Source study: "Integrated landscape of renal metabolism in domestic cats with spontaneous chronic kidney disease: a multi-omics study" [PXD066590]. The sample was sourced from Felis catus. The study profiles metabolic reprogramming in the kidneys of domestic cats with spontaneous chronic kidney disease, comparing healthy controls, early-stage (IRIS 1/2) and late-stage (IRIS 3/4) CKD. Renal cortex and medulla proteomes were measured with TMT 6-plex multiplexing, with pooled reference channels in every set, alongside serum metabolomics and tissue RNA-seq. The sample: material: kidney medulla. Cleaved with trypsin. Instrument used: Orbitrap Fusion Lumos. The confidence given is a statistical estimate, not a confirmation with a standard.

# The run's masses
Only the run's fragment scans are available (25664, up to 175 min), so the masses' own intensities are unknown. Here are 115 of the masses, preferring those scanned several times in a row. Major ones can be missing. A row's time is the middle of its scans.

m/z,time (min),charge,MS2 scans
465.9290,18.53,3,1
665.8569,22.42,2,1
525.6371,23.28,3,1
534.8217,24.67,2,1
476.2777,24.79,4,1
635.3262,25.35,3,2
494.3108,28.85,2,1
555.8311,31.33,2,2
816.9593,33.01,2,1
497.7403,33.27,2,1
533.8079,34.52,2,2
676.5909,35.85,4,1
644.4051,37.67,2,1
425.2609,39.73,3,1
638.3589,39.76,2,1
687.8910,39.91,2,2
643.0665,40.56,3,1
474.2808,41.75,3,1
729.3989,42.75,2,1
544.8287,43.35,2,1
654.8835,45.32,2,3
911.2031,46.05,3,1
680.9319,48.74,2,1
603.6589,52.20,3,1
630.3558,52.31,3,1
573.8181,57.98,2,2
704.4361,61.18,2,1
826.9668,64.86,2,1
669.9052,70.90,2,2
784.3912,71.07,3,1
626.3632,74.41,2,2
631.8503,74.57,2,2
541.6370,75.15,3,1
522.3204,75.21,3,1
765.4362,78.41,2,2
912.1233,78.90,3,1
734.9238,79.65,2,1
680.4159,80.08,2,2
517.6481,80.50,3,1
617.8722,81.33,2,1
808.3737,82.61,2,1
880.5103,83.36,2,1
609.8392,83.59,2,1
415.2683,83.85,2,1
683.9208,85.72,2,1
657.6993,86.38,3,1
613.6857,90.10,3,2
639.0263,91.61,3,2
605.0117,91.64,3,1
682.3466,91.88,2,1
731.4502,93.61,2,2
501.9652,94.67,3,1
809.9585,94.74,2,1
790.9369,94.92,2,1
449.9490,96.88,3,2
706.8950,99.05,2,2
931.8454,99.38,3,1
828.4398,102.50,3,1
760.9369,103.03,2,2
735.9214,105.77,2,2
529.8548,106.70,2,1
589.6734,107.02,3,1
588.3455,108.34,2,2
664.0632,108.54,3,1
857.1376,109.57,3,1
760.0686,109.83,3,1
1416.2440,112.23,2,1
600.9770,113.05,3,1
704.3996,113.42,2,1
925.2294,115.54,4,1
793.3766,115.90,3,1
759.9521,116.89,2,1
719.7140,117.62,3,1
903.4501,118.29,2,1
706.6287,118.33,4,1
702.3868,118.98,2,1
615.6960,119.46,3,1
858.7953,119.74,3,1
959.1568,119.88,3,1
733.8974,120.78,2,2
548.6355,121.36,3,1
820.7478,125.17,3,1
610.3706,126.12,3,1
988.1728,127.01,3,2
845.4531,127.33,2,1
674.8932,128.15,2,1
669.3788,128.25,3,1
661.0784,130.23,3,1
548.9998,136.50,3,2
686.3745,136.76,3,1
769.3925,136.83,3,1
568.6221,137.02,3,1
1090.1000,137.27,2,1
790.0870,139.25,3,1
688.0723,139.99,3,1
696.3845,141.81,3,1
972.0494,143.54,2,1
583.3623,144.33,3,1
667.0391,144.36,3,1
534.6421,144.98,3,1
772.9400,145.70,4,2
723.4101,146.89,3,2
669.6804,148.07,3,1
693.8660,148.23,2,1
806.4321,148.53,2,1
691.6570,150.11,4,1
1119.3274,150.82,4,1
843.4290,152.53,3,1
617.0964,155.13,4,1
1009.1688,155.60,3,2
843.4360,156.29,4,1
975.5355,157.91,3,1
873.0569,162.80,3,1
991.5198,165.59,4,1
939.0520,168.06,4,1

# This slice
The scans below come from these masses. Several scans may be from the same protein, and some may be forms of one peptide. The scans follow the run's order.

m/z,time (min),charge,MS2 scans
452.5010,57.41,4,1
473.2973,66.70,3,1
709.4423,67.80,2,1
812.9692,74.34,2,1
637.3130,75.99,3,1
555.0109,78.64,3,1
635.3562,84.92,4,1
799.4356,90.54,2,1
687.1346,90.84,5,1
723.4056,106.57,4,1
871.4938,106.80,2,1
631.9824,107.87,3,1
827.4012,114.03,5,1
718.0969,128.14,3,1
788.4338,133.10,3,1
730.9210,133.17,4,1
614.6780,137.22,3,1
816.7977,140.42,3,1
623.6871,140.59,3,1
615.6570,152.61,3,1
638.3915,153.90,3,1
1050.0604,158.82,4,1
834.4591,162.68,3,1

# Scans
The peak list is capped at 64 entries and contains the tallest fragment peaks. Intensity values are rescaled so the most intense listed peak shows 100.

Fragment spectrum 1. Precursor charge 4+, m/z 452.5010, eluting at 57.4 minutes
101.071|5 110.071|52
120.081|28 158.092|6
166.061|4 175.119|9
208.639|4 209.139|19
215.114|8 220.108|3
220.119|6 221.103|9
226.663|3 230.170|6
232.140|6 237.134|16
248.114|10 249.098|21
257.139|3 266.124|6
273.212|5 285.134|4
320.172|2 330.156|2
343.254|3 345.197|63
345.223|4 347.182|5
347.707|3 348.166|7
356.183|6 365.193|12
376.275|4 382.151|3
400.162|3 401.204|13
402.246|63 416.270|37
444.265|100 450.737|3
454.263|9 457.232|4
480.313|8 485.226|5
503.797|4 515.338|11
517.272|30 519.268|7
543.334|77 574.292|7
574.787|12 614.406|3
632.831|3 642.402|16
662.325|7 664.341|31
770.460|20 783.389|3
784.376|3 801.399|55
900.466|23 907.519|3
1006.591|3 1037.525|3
Proposed peptide: (tmt)-DVVVQHVHFDGLGR (prob. 99%)
Assignments:
444.265  b2
543.334  b3
402.246  y4
345.197  b1
801.399  y7
110.071  H immonium
416.270  a2
664.341  y6
517.272  y5
120.081  F immonium
900.466  y8
770.460  b5
209.139  int HV-CO
237.134  int HV
642.402  b4
401.204  y7 2+
574.787  y10-NH3 2+
365.193  int VQH
515.338  a3
175.119  y1
454.263  b6 2+
215.114  y2-NH3
519.268  y9 2+
574.292  y10-H2O 2+
230.170  whole tag
232.140  y2
158.092  y1-NH3
266.124  int QH
101.071  Q immonium
285.134  int HF
503.797  b7 2+
345.223  y3
1037.525  y9
907.519  b6
400.162  int HFD
450.737  y8 2+
784.376  y7-NH3
783.389  y7-H2O
257.139  int HF-CO
632.831  y11 2+
614.406  a4
1006.591  b7

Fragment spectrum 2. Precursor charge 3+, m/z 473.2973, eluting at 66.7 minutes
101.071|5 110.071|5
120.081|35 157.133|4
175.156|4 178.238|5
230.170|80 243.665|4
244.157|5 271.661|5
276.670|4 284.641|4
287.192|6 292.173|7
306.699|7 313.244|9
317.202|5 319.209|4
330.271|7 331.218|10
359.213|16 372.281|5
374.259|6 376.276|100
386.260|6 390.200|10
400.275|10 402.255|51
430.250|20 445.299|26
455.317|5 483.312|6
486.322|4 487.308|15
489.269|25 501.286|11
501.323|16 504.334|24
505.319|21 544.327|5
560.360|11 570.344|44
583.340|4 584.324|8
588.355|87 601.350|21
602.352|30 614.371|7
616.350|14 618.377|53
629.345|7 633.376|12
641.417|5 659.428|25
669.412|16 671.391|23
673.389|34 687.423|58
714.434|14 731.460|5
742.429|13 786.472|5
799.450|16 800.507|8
Proposed peptide: (tmt)-GLTSVINQK(tmt) (prob. 99%)
Assignments:
376.276  y1
588.355  b4
230.170  whole tag
687.423  b5
618.377  y3
570.344  b4-H2O
659.428  a5
504.334  y2
601.350  y3-NH3
669.412  b5-H2O
501.323  b3
487.308  y2-NH3
714.434  y4-NH3
560.360  a4
400.275  b2
800.507  b6
483.312  b3-H2O
287.192  b1
372.281  a2
101.071  Q immonium
731.460  y4
244.157  y2-NH3 2+
486.322  y2-H2O

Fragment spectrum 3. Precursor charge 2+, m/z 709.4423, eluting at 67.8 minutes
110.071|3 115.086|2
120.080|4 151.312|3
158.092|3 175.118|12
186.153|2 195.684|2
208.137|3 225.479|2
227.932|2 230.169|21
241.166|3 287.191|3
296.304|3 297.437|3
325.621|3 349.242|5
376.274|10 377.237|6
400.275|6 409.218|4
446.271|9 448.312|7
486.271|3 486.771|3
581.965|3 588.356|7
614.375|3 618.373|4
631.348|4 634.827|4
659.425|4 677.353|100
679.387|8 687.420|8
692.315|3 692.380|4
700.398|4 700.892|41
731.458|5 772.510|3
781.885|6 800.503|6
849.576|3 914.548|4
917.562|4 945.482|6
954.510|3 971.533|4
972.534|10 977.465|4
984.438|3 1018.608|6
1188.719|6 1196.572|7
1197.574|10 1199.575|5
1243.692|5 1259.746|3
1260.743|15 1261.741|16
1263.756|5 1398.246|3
Same neutral mass as scan 2, at another charge. Recurring here: scan 2's b1, b2, b4, b5, b6, y1, y3 and y4.
Proposed peptide: (tmt)-GLTSVINQK(tmt) (prob. 90%)
Assignments:
230.169  whole tag
376.274  y1
687.420  b5
588.356  b4
400.275  b2
1018.608  y7
800.503  b6
731.458  y4
917.562  y6
659.425  a5
914.548  b7
618.373  y3
772.510  a6
287.191  b1

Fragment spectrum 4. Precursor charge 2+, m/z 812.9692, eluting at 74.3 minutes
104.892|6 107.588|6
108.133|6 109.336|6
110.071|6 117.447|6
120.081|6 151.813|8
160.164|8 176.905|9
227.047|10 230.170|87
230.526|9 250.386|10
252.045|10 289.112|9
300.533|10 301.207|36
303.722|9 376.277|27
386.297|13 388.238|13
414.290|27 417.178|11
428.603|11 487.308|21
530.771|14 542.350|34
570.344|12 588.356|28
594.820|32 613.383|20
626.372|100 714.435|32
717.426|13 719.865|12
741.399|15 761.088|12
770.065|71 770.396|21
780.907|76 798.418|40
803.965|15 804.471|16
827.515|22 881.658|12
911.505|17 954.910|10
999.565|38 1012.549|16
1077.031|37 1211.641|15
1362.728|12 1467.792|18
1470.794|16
Proposed peptide: (tmt)-ALQATIGN(deam)SYK(tmt) (prob. 99%)
Assignments:
626.372  y3
230.170  whole tag
798.418  y5
999.565  b8
301.207  b1
542.350  b3
714.435  b5
376.277  y1
414.290  b2
827.515  b6
613.383  b4
911.505  y6
1012.549  y7
804.471  precursor-H2O 2+ isotope
741.399  y4
1211.641  y9
803.965  precursor-H2O 2+
386.297  a2

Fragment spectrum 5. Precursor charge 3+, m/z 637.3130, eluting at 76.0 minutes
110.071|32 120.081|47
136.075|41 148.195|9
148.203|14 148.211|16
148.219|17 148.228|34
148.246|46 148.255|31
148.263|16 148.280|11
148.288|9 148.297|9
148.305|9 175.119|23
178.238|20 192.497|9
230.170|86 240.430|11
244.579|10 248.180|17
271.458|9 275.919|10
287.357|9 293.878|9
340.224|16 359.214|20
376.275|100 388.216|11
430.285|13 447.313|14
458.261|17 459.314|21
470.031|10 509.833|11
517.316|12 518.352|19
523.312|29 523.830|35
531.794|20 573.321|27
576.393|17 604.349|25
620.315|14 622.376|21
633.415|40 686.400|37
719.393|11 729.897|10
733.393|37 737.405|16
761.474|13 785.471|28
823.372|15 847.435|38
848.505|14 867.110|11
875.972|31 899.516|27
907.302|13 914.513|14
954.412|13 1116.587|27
Proposed peptide: (tmt)-LSSSENFDDYM(ox)K(tmt) (prob. 99%)
Assignments:
376.275  y1
230.170  whole tag
120.081  F immonium
136.075  Y immonium
847.435  b6
733.393  b5
523.312  y2
604.349  b4
459.314  y2-CH4SO
622.376  y3-CH4SO
737.405  y4-CH4SO
430.285  b2
517.316  b3

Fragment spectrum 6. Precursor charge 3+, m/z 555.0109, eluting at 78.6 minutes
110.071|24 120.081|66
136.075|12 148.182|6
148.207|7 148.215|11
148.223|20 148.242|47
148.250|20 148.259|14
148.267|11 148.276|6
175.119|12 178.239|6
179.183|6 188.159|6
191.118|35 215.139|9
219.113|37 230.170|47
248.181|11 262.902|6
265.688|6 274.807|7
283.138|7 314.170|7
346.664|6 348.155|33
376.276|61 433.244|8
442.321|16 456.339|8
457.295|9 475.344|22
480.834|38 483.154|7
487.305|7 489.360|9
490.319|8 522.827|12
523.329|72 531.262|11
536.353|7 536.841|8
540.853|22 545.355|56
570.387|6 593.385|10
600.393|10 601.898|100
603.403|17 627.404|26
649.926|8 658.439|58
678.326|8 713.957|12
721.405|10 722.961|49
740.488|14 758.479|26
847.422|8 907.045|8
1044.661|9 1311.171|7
Proposed peptide: unassigned

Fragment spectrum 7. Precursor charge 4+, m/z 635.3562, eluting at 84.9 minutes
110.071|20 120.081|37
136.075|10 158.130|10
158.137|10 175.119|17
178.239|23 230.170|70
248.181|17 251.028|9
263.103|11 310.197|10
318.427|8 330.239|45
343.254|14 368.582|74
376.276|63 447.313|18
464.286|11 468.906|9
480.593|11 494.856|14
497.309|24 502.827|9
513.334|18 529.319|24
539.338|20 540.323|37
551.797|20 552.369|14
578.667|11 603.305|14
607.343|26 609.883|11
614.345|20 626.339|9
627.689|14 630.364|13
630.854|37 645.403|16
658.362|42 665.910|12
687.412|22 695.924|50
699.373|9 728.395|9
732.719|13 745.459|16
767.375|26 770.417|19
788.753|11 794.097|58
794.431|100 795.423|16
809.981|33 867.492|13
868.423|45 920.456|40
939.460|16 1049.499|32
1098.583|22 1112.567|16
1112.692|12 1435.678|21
Proposed peptide: (tmt)-LGEEFDEVTADDRK(tmt)VK(tmt) (prob. 99%)
Assignments:
368.582  y5 3+
230.170  whole tag
376.276  y1
695.924  y8 2+
330.239  y4 3+
658.362  b4
920.456  b6
540.323  y10 3+
630.854  precursor-H2O 4+
120.081  F immonium
809.981  y10 2+
1049.499  b7
529.319  b3
497.309  y9 3+
1098.583  y15 2+
687.412  y8-NH3 2+
1435.678  b11
745.459  y9 2+
645.403  y7 2+
552.369  y5 2+
343.254  b1
627.689  y12 3+
494.856  y4 2+
732.719  y15 3+
630.364  a4
867.492  y11 2+
263.103  int FD
609.883  y6 2+
578.667  y11 3+
464.286  y8 3+

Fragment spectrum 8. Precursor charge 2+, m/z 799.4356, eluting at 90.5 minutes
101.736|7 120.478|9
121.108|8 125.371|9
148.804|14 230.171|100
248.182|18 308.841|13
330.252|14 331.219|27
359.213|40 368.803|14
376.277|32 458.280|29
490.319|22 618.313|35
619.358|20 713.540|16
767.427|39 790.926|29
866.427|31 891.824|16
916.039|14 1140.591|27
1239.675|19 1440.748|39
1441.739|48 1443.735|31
Proposed peptide: (tmt)-EVC(cam)FTIENK(tmt) (prob. 99%)
Assignments:
230.171  whole tag
359.213  b1
618.313  b3
376.277  y1
866.427  b5
790.926  precursor-NH3 2+
458.280  b2
1140.591  y7
331.219  a1
490.319  y2
619.358  y3

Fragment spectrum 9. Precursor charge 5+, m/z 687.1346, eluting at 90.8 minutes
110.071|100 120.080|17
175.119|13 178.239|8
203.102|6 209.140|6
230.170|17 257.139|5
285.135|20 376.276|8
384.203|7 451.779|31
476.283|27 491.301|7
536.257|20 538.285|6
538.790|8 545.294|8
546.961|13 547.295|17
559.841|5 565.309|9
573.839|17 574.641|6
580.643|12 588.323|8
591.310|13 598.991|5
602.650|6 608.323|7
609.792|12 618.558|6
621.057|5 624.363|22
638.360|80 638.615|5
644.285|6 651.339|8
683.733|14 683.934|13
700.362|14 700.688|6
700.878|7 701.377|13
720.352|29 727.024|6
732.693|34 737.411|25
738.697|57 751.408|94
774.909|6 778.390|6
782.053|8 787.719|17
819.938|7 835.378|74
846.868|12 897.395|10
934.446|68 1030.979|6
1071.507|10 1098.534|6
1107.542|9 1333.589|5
Proposed peptide: (tmt)-WEK(tmt)PFEPEHTTEEDFHVDEDTTVR (prob. 99%)
Assignments:
110.071  H immonium
751.408  b8 2+
638.360  b6 2+
835.378  y7
934.446  y8
738.697  b14 3+
451.779  b3 2+
720.352  y6
476.283  y4
285.135  int FH
536.257  y9 2+
230.170  whole tag
547.295  b9 3+ isotope
787.719  b15 3+
120.080  F immonium
573.839  b5 2+
683.733  precursor-NH3 5+
175.119  y1
683.934  precursor-NH3 5+ isotope
546.961  b9 3+
591.310  y5
609.792  y10 2+
580.643  b10 3+
846.868  y14 2+
897.395  y15 2+
1071.507  y9
1107.542  b14 2+
545.294  b2
491.301  b4-H2O 2+
819.938  b9 2+
384.203  int FHV
1098.534  b14-H2O 2+
644.285  y16 3+
203.102  int TT
257.139  int FH-CO

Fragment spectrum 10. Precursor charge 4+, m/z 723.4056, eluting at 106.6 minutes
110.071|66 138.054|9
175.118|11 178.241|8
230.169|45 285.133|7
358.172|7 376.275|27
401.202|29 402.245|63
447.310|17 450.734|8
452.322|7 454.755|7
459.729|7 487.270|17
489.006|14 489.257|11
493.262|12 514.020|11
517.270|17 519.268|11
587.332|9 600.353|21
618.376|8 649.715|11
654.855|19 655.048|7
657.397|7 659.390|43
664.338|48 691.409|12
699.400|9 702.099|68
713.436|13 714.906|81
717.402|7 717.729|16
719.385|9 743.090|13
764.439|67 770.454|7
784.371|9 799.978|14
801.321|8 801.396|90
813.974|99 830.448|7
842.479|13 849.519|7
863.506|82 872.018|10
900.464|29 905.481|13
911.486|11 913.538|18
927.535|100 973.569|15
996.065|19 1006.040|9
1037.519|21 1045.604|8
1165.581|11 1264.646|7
Against scan 1, this peptide measures about 1083.62 Da heavier. Recurring here: that scan's y5, y6, y7, y7 2+, y8, y8 2+, y9 and y9 2+. Moved by the same mass, divided by the ion's charge: that scan's b6 2+ to 996.065 (b13 2+ here), b7 2+ to 1045.604 (b14 2+ here).
Proposed peptide: (tmt)-QEILENK(tmt)DVVVQHVHFDGLGR (prob. 99%)
Assignments:
927.535  b12 2+
813.974  b10 2+
801.396  y7
863.506  b11 2+
714.906  b8 2+
764.439  b9 2+
110.071  H immonium
402.245  y4
664.338  y6
230.169  whole tag
900.464  y8
401.202  y7 2+
600.353  b3
1037.519  y9
996.065  b13 2+
487.270  b2
517.270  y5
743.090  b15 3+
713.436  b4
842.479  b5
1165.581  y10
519.268  y9 2+
175.118  y1
587.332  int NK(tmt)D
784.371  y7-NH3
1045.604  b14 2+
450.734  y8 2+
285.133  int HF
657.397  b7 2+
1264.646  y11
830.448  b17 3+

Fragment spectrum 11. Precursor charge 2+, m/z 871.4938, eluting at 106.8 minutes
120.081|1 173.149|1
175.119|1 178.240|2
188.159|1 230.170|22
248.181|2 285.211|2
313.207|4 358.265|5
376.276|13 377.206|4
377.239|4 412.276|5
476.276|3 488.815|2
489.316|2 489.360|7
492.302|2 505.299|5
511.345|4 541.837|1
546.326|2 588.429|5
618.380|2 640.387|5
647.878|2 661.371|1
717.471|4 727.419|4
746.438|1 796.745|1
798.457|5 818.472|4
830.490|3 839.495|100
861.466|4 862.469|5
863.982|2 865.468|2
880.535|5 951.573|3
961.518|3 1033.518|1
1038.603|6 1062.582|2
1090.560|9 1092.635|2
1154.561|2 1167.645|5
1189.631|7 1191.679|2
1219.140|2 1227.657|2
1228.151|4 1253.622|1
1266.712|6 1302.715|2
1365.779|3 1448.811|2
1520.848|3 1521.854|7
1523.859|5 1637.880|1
Proposed peptide: (tmt)-M(ox)VVESAYEVIK(tmt) (prob. 99%)
Assignments:
839.495  precursor-CH4SO 2+
230.170  whole tag
376.276  y1
1090.560  b8-CH4SO
489.360  y2
1189.631  b9-CH4SO
1266.712  y9
1038.603  y7
588.429  y3
880.535  y5
798.457  b6-CH4SO
640.387  b4-CH4SO
412.276  b2-CH4SO
358.265  y1-H2O
1167.645  y8
511.345  b3-CH4SO
717.471  y4
377.206  b1
727.419  b5-CH4SO
961.518  b7-CH4SO
951.573  y6
1365.779  y10
476.276  b2
1154.561  b8
1302.715  b10-CH4SO
1253.622  b9

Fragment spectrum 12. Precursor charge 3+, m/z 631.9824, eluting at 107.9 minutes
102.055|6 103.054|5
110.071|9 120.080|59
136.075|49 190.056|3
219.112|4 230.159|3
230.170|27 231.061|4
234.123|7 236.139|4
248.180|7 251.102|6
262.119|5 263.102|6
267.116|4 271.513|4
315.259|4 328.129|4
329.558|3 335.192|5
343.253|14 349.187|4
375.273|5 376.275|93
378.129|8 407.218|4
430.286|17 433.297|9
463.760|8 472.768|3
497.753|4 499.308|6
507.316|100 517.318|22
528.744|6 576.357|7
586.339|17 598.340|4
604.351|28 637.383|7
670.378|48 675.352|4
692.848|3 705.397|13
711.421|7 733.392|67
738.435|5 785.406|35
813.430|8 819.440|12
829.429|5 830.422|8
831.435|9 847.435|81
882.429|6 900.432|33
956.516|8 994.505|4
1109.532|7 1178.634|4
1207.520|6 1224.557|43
Compared with scan 5, this peptide measures about 15.99 Da lighter. Recurring here: that scan's b2, b3, b4, b5, b6 and y1. Shifted by that mass: that scan's y2 to 507.316.
Proposed peptide: (tmt)-LSSSENFDDYMK(tmt) (prob. 99%)
Assignments:
507.316  y2
376.275  y1
847.435  b6
733.392  b5
120.080  F immonium
136.075  Y immonium
670.378  y3
1224.557  b9
785.406  y4
900.432  y5
604.351  b4
230.170  whole tag
517.318  b3
586.339  b4-H2O
430.286  b2
343.253  b1
705.397  a5
819.440  a6
378.129  int FDD
234.123  int NF-CO
576.357  a4
1109.532  b8
882.429  y5-H2O
102.055  E immonium
263.102  int FD
1207.520  b9-NH3
499.308  b3-H2O
262.119  int NF
829.429  b6-H2O
994.505  b7
315.259  a1
231.061  int DD

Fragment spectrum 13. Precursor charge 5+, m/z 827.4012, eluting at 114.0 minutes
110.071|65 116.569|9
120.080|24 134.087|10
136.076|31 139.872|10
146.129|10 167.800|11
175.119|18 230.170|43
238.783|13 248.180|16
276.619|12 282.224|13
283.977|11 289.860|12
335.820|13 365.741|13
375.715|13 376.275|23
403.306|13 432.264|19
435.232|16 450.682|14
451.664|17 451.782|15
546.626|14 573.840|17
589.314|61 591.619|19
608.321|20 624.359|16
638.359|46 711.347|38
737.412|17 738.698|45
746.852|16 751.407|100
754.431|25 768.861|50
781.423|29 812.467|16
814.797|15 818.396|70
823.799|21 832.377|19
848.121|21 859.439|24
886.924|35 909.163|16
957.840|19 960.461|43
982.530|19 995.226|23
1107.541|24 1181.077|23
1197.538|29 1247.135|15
Against scan 9, the neutral mass is about 701.33 Da heavier. The peaks in common include that scan's b3 2+, b5 2+, b6 2+, b8 2+, b14 2+, b14 3+ and y1. Shifted by that mass, divided by the ion's charge: that scan's y9 2+ to 886.924 (y15 2+ here), y10 2+ to 960.461 (y16 2+ here), y14 2+ to 1197.538 (y20 2+ here).
Proposed peptide: (tmt)-WEK(tmt)PFEPEHTTEEDFHVDEDTTVRVPMMSR (prob. 90%)
Assignments:
751.407  b8 2+
818.396  y14 2+
110.071  H immonium
589.314  y10 2+
768.861  y13 2+
638.359  b6 2+
738.698  b14 3+
230.170  whole tag
960.461  y16 2+
711.347  y12 2+
886.924  y15 2+
1197.538  y20 2+
1107.541  b14 2+
120.080  F immonium
1181.077  b15 2+
823.799  precursor-H2O 5+
591.619  y15 3+
832.377  y21 3+
175.119  y1
573.840  b5 2+
451.782  b3 2+

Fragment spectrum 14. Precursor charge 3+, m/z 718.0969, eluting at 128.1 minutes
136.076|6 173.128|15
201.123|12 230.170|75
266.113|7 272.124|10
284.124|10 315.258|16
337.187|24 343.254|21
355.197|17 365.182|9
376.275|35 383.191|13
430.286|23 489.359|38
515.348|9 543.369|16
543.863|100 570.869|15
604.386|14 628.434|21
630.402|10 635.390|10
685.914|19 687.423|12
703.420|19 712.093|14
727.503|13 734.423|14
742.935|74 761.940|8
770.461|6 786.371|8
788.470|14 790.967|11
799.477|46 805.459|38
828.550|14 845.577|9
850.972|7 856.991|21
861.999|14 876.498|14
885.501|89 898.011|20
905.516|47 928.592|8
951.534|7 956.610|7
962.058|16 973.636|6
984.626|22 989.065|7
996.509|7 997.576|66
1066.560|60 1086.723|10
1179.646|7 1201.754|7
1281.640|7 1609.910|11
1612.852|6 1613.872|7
Proposed peptide: (tmt)-LSISGTYDLQTVLRK(tmt) (prob. 98%)
Assignments:
543.863  y7 2+
230.170  whole tag
1066.560  b8
905.516  y14 2+
805.459  y12 2+
376.275  y1
430.286  b2
628.434  y3-NH3
343.254  b1
315.258  a1
543.369  b3
173.128  int SI-CO
712.093  precursor-H2O 3+
788.470  b6
861.999  y13 2+
828.550  y5-NH3
727.503  y4-NH3
687.423  b5
201.123  int SI
1609.910  y12
630.402  b4
1086.723  y7
845.577  y5
515.348  y2-NH3
761.940  y11 2+
1179.646  b9
1201.754  y8
951.534  b7
956.610  y6-NH3
770.461  b6-H2O
136.076  Y immonium
973.636  y6

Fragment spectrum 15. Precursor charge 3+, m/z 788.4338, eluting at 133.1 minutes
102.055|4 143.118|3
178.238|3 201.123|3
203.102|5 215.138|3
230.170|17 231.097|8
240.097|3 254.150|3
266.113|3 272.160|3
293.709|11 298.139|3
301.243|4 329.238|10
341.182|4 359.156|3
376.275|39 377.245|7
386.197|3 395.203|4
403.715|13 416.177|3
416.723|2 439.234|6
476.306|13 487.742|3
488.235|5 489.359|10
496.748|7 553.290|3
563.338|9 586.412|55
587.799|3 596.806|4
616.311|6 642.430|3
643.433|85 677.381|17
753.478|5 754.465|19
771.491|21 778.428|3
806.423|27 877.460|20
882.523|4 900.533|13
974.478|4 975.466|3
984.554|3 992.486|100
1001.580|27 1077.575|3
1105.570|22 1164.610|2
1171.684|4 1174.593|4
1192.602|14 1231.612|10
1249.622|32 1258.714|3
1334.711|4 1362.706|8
Proposed peptide: (tmt)-VFSNEADLSGITEQGPLK(tmt) (prob. 99%)
Assignments:
992.486  b7
643.433  y4
586.412  y3
376.275  y1
1249.622  b10
806.423  b5
1001.580  y7
1105.570  b8
771.491  y5
877.460  b6
754.465  y5-NH3
677.381  b4
230.170  whole tag
1192.602  b9
476.306  b2
900.533  y6
293.709  y3 2+
329.238  b1
1231.612  b10-H2O
489.359  y2
563.338  b3
231.097  int TE
1362.706  b11
203.102  int TE-CO
1174.593  b9-H2O
301.243  a1
974.478  b7-H2O
882.523  y6-H2O
1334.711  a11
102.055  E immonium
1171.684  y9
778.428  a5
201.123  int LS
975.466  b7-NH3
215.138  int IT
1258.714  y10
1077.575  a8
984.554  y7-NH3
359.156  int TEQ
416.177  int TEQG
272.160  int GIT
254.150  int GIT-H2O
1164.610  a9

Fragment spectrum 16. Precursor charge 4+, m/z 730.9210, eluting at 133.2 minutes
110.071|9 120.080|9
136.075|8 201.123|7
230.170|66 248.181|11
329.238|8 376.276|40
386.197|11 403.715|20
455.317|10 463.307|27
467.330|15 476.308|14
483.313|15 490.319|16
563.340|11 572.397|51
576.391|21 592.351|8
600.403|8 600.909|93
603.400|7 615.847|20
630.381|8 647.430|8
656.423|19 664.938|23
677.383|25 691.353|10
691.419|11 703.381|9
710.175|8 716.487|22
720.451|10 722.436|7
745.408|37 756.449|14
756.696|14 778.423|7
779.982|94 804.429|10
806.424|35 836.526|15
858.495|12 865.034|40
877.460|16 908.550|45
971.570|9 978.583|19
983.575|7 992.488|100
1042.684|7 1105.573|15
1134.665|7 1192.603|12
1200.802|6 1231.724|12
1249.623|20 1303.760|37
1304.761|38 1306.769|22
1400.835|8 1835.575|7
Against scan 15, the neutral mass is about 557.38 Da heavier. The peaks in common include scan 15's b4, b5, b6, b7, b8, b9, b10 and y1. Moved by the same mass, divided by the ion's charge: that scan's y3 2+ to 572.397 (y6 2+ here), y4 to 1200.802 (y7 here).
Proposed peptide: (tmt)-VFSNEADLSGITEQGPLK(tmt)LSK(tmt) (prob. 99%)
Assignments:
992.488  b7
779.982  y10 2+
600.909  y7 2+
230.170  whole tag
572.397  y6 2+
908.550  y13 2+
865.034  y12 2+
376.276  y1
806.424  b5
463.307  y2
677.383  b4
664.938  y8 2+
576.391  y3
1249.623  b10
656.423  y8-NH3 2+
877.460  b6
1105.573  b8
836.526  y11 2+
467.330  y4 2+
476.308  b2
1192.603  b9
563.340  b3
720.451  y9-H2O 2+
120.080  F immonium
329.238  b1
201.123  int LS
1200.802  y7

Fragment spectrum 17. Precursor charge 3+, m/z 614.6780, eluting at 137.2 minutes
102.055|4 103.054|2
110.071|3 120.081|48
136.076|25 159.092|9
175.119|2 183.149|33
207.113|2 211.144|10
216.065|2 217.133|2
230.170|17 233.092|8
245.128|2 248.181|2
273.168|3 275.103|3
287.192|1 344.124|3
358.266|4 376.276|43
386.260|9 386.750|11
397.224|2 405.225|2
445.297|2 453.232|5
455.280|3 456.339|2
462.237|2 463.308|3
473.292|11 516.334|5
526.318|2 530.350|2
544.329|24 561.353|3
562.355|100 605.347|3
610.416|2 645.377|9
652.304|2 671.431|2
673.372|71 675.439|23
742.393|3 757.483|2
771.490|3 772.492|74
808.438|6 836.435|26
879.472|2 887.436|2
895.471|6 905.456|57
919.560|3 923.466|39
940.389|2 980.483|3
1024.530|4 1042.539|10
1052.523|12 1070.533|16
Proposed peptide: (tmt)-GVSAEYSFPIWK(tmt) (prob. 99%)
Assignments:
562.355  y2
772.492  y4
673.372  b5
905.456  b7-H2O
120.081  F immonium
376.276  y1
923.466  b7
183.149  int PI-CO
836.435  b6
136.076  Y immonium
544.329  b4
675.439  y3
230.170  whole tag
1070.533  b8
1052.523  b8-H2O
473.292  b3
386.750  y4 2+
211.144  int PI
1042.539  a8
645.377  a5
159.092  W immonium
386.260  b2
895.471  a7
808.438  a6
516.334  a4
102.055  E immonium
358.266  a2
273.168  y2-NH3 2+
919.560  y5
455.280  b3-H2O
526.318  b4-H2O
245.128  int FP
397.224  int PIW
445.297  a3
217.133  int FP-CO
287.192  b1

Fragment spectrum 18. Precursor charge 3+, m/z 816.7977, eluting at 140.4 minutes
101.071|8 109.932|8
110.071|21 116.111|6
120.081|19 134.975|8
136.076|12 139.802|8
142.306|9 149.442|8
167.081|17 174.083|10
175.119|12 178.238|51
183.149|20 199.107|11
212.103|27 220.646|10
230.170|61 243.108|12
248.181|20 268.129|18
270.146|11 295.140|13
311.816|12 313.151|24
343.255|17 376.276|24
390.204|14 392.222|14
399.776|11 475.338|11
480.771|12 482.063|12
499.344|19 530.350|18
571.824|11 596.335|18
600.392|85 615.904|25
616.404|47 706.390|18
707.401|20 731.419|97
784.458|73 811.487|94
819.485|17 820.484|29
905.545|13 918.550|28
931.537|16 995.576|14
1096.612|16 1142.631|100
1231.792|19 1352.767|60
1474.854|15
Proposed peptide: (tmt)-LVGTPNPSTPLPNTVPQFIAR (prob. 99%)
Assignments:
1142.631  y10
731.419  y6
811.487  b6
600.392  b4
230.170  whole tag
1352.767  y12
313.151  int TPN
120.081  F immonium
499.344  b3
343.255  b1
931.537  y8
1096.612  b9
995.576  b8
295.140  int TPN-H2O
175.119  y1
571.824  y10 2+
101.071  Q immonium

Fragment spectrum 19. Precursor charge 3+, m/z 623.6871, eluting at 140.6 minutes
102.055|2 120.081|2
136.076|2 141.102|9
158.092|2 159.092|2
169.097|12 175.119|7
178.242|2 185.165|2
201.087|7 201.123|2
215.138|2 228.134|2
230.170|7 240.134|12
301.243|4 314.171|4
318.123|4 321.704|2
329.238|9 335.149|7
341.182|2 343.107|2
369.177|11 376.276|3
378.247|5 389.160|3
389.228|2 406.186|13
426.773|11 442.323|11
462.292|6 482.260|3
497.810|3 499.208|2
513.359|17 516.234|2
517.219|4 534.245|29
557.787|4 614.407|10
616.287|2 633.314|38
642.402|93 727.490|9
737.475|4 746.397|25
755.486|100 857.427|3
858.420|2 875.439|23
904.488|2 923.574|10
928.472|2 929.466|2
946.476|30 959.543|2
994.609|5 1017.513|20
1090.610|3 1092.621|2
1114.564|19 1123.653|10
Proposed peptide: (tmt)-VLAELPAAELVQAC(cam)R (prob. 99%)
Assignments:
755.486  b5
642.402  b4
633.314  y5
946.476  y8
534.245  y4
746.397  y6
875.439  y7
1017.513  y9
1114.564  y10
513.359  b3
406.186  y3
169.097  int PA
240.134  int PAA
369.177  int PAAE
442.323  b2
923.574  b7
1123.653  b9
614.407  a4
329.238  b1
727.490  a5
141.102  int PA-CO
230.170  whole tag
175.119  y1
335.149  y2
201.087  int AE
994.609  b8
557.787  y10 2+
318.123  y2-NH3
517.219  y4-NH3
301.243  a1
737.475  b5-H2O
314.171  int LAE
389.160  y3-NH3
482.260  int PAAEL
857.427  y7-H2O
158.092  y1-NH3
516.234  y4-H2O
102.055  E immonium
228.134  int VQ
928.472  y8-H2O
616.287  y5-NH3
858.420  y7-NH3

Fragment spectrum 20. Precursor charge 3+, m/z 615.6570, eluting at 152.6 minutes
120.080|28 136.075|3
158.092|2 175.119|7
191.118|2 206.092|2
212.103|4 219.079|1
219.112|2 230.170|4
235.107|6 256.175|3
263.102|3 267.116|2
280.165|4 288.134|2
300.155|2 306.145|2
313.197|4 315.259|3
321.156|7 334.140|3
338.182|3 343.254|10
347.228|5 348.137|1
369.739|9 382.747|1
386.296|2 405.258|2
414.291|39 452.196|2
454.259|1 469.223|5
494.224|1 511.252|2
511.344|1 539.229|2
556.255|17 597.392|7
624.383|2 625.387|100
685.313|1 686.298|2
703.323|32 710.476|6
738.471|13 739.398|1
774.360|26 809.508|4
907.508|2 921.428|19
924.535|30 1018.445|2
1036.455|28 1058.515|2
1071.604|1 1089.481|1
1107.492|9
Proposed peptide: (tmt)-IAPNLADFAFSMYR (prob. 99%)
Assignments:
625.387  b4
414.291  b2
703.323  y5
924.535  b7
120.080  F immonium
1036.455  y8
774.360  y6
921.428  y7
556.255  y4
738.471  b5
343.254  b1
1107.492  y9
321.156  y2-NH3
597.392  a4
175.119  y1
235.107  int FS
710.476  a5
469.223  y3
230.170  whole tag
212.103  int PN
809.508  b6
338.182  y2
334.140  int ADF
315.259  a1
263.102  int DF
136.075  Y immonium
191.118  int FA-CO
219.112  int FA
306.145  int AFS
300.155  int LAD
452.196  y3-NH3
1018.445  y8-H2O
686.298  y5-NH3
539.229  y4-NH3
907.508  b7-NH3
288.134  int AFS-H2O
158.092  y1-NH3
386.296  a2
511.252  int PNLAD
685.313  y5-H2O
511.344  b3
219.079  int SM
1089.481  y9-H2O
1071.604  b8

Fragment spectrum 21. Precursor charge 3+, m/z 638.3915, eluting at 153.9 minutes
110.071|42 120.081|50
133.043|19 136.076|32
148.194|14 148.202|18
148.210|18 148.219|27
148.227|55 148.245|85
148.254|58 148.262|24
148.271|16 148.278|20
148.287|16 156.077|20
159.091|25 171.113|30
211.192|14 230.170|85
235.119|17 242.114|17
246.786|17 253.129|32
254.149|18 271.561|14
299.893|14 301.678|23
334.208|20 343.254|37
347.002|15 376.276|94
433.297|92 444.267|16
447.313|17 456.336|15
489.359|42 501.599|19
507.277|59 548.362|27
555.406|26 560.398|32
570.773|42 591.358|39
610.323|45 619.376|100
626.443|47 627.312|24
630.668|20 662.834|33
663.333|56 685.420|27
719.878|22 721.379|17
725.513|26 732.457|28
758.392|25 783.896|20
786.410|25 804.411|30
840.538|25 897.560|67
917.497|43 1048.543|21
Proposed peptide: (tmt)-LLVAVDGVNALWGK(tmt) (prob. 99%)
Assignments:
619.376  y3
376.276  y1
433.297  y2
230.170  whole tag
897.560  b7
626.443  b4
343.254  b1
732.457  y4
555.406  b3
725.513  b5
840.538  b6
159.091  W immonium
301.678  y3-NH3 2+
456.336  b2

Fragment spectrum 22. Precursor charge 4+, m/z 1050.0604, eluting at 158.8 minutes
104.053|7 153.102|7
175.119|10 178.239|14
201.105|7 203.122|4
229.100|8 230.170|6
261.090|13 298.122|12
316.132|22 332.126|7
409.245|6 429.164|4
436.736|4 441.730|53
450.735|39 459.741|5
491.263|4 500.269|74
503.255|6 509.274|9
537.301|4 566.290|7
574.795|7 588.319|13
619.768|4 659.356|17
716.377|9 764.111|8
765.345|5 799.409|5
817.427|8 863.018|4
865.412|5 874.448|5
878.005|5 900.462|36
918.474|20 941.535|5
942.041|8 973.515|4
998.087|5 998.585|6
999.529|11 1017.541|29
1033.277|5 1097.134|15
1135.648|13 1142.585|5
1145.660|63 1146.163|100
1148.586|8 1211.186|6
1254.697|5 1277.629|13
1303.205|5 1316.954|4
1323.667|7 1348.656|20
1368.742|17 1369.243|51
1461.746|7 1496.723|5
Proposed peptide: (tmt)-GTEAAGTTVMEAIPMSMPPTIQFNK(tmt)PFVIILYDR (prob. 99%)
Assignments:
1146.163  y17 2+ isotope
1145.660  y17 2+
1369.243  y21 2+ isotope
900.462  b8-H2O
1017.541  b9
316.132  int PMS
918.474  b8
1348.656  b12
659.356  b5
1368.742  y21 2+
1097.134  y16 2+
1135.648  y9
588.319  b4
1277.629  b11
298.122  int PMS-H2O
999.529  b9-H2O
175.119  y1
716.377  b6
764.111  y17 3+
817.427  b7
1148.586  b10
942.041  y13 2+ isotope
104.053  M immonium
332.126  int MEA
1461.746  b13
566.290  y4
998.585  y14 2+ isotope
230.170  whole tag
409.245  int PPTI
1211.186  y18 2+
799.409  b7-H2O
941.535  y13 2+
1254.697  y19 2+
998.087  y14 2+
537.301  int PPTIQ

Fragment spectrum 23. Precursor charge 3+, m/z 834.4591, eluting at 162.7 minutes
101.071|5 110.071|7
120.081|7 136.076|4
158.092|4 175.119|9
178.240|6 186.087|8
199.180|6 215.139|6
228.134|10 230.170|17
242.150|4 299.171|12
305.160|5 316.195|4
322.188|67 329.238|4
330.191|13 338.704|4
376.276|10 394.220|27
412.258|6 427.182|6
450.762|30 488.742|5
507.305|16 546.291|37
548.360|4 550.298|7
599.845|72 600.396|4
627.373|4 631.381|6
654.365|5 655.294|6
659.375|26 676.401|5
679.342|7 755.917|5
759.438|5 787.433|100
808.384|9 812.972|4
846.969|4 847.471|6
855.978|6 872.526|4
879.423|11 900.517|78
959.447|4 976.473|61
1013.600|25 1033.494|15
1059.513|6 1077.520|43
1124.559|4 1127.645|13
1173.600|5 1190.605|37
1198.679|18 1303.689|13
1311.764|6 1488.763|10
Proposed peptide: (tmt)-VGC(cam)LQLINALITPAEELDFR (prob. 99%)
Assignments:
787.433  b5
900.517  b6
322.188  y2
976.473  y8
1077.520  y9
546.291  b3
1190.605  y10
659.375  b4
1013.600  b7
1198.679  b9
230.170  whole tag
1127.645  b8
1303.689  y11
299.171  int INA
879.423  y7
228.134  int IN
1488.763  y13
175.119  y1
808.384  y6
186.087  int NA
679.342  y5
120.081  F immonium
550.298  y4
655.294  int PAEELD
1311.764  b10
427.182  int PAEE
631.381  a4
412.258  int LINA
215.139  int IT
1059.513  y9-H2O
759.438  a5
305.160  y2-NH3
101.071  Q immonium
488.742  y8 2+
959.447  y8-NH3
872.526  a6
242.150  int LQ
329.238  b1
158.092  y1-NH3

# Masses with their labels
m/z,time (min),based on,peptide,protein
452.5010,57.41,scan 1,(tmt)-DVVVQHVHFDGLGR,SAMM50
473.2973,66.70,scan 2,(tmt)-GLTSVINQK(tmt),LDHB
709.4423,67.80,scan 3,(tmt)-GLTSVINQK(tmt),LDHB
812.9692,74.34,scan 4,(tmt)-ALQATIGN(deam)SYK(tmt),LAMP1
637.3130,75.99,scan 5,(tmt)-LSSSENFDDYM(ox)K(tmt),FABP4
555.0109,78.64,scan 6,unassigned,-
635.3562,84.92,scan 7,(tmt)-LGEEFDEVTADDRK(tmt)VK(tmt),FABP4
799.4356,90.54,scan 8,(tmt)-EVC(cam)FTIENK(tmt),SND1
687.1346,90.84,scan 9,(tmt)-WEK(tmt)PFEPEHTTEEDFHVDEDTTVR,SERPINA4
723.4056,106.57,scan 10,(tmt)-QEILENK(tmt)DVVVQHVHFDGLGR,SAMM50
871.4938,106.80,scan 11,(tmt)-M(ox)VVESAYEVIK(tmt),LDHB
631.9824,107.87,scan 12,(tmt)-LSSSENFDDYMK(tmt),FABP4
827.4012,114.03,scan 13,(tmt)-WEK(tmt)PFEPEHTTEEDFHVDEDTTVRVPMMSR,SERPINA4
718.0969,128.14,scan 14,(tmt)-LSISGTYDLQTVLRK(tmt),SERPINA4
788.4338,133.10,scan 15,(tmt)-VFSNEADLSGITEQGPLK(tmt),SERPINA4
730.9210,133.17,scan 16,(tmt)-VFSNEADLSGITEQGPLK(tmt)LSK(tmt),SERPINA4
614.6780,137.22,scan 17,(tmt)-GVSAEYSFPIWK(tmt),SAMM50
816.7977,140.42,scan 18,(tmt)-LVGTPNPSTPLPNTVPQFIAR,RBPMS
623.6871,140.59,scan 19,(tmt)-VLAELPAAELVQAC(cam)R,FBXO2
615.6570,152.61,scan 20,(tmt)-IAPNLADFAFSMYR,SERPINA4
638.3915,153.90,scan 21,(tmt)-LLVAVDGVNALWGK(tmt),DAP3
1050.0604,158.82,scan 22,(tmt)-GTEAAGTTVMEAIPMSMPPTIQFNK(tmt)PFVIILYDR,SERPINA4
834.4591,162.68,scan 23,(tmt)-VGC(cam)LQLINALITPAEELDFR,DIAPH1

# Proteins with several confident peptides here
- Scans 1, 10 and 17: 3 peptides of POTRA domain-containing protein (SAMM50, A0ABI7YF38). These scans cover residues 37-57 and 210-221 of its 469 residues.
- Scans 2, 3 and 11: 2 peptides of L-lactate dehydrogenase (LDHB, A0ABI7YQD8). These scans cover residues 251-261 and 317-325 of its 351 residues.
- Scans 5, 7 and 12: 2 peptides of Cytosolic fatty-acid binding proteins domain-containing protein (FABP4, A0ABI7W7X0). These scans cover residues 11-22 and 67-82 of its 132 residues.
- Scans 9, 13, 14, 15, 16, 20 and 22: 7 peptides of Serpin domain-containing protein (SERPINA4, A0ABI7Y024). These scans cover residues 117-130, 285-314, 382-396, 402-422 and 435-468 of its 500 residues.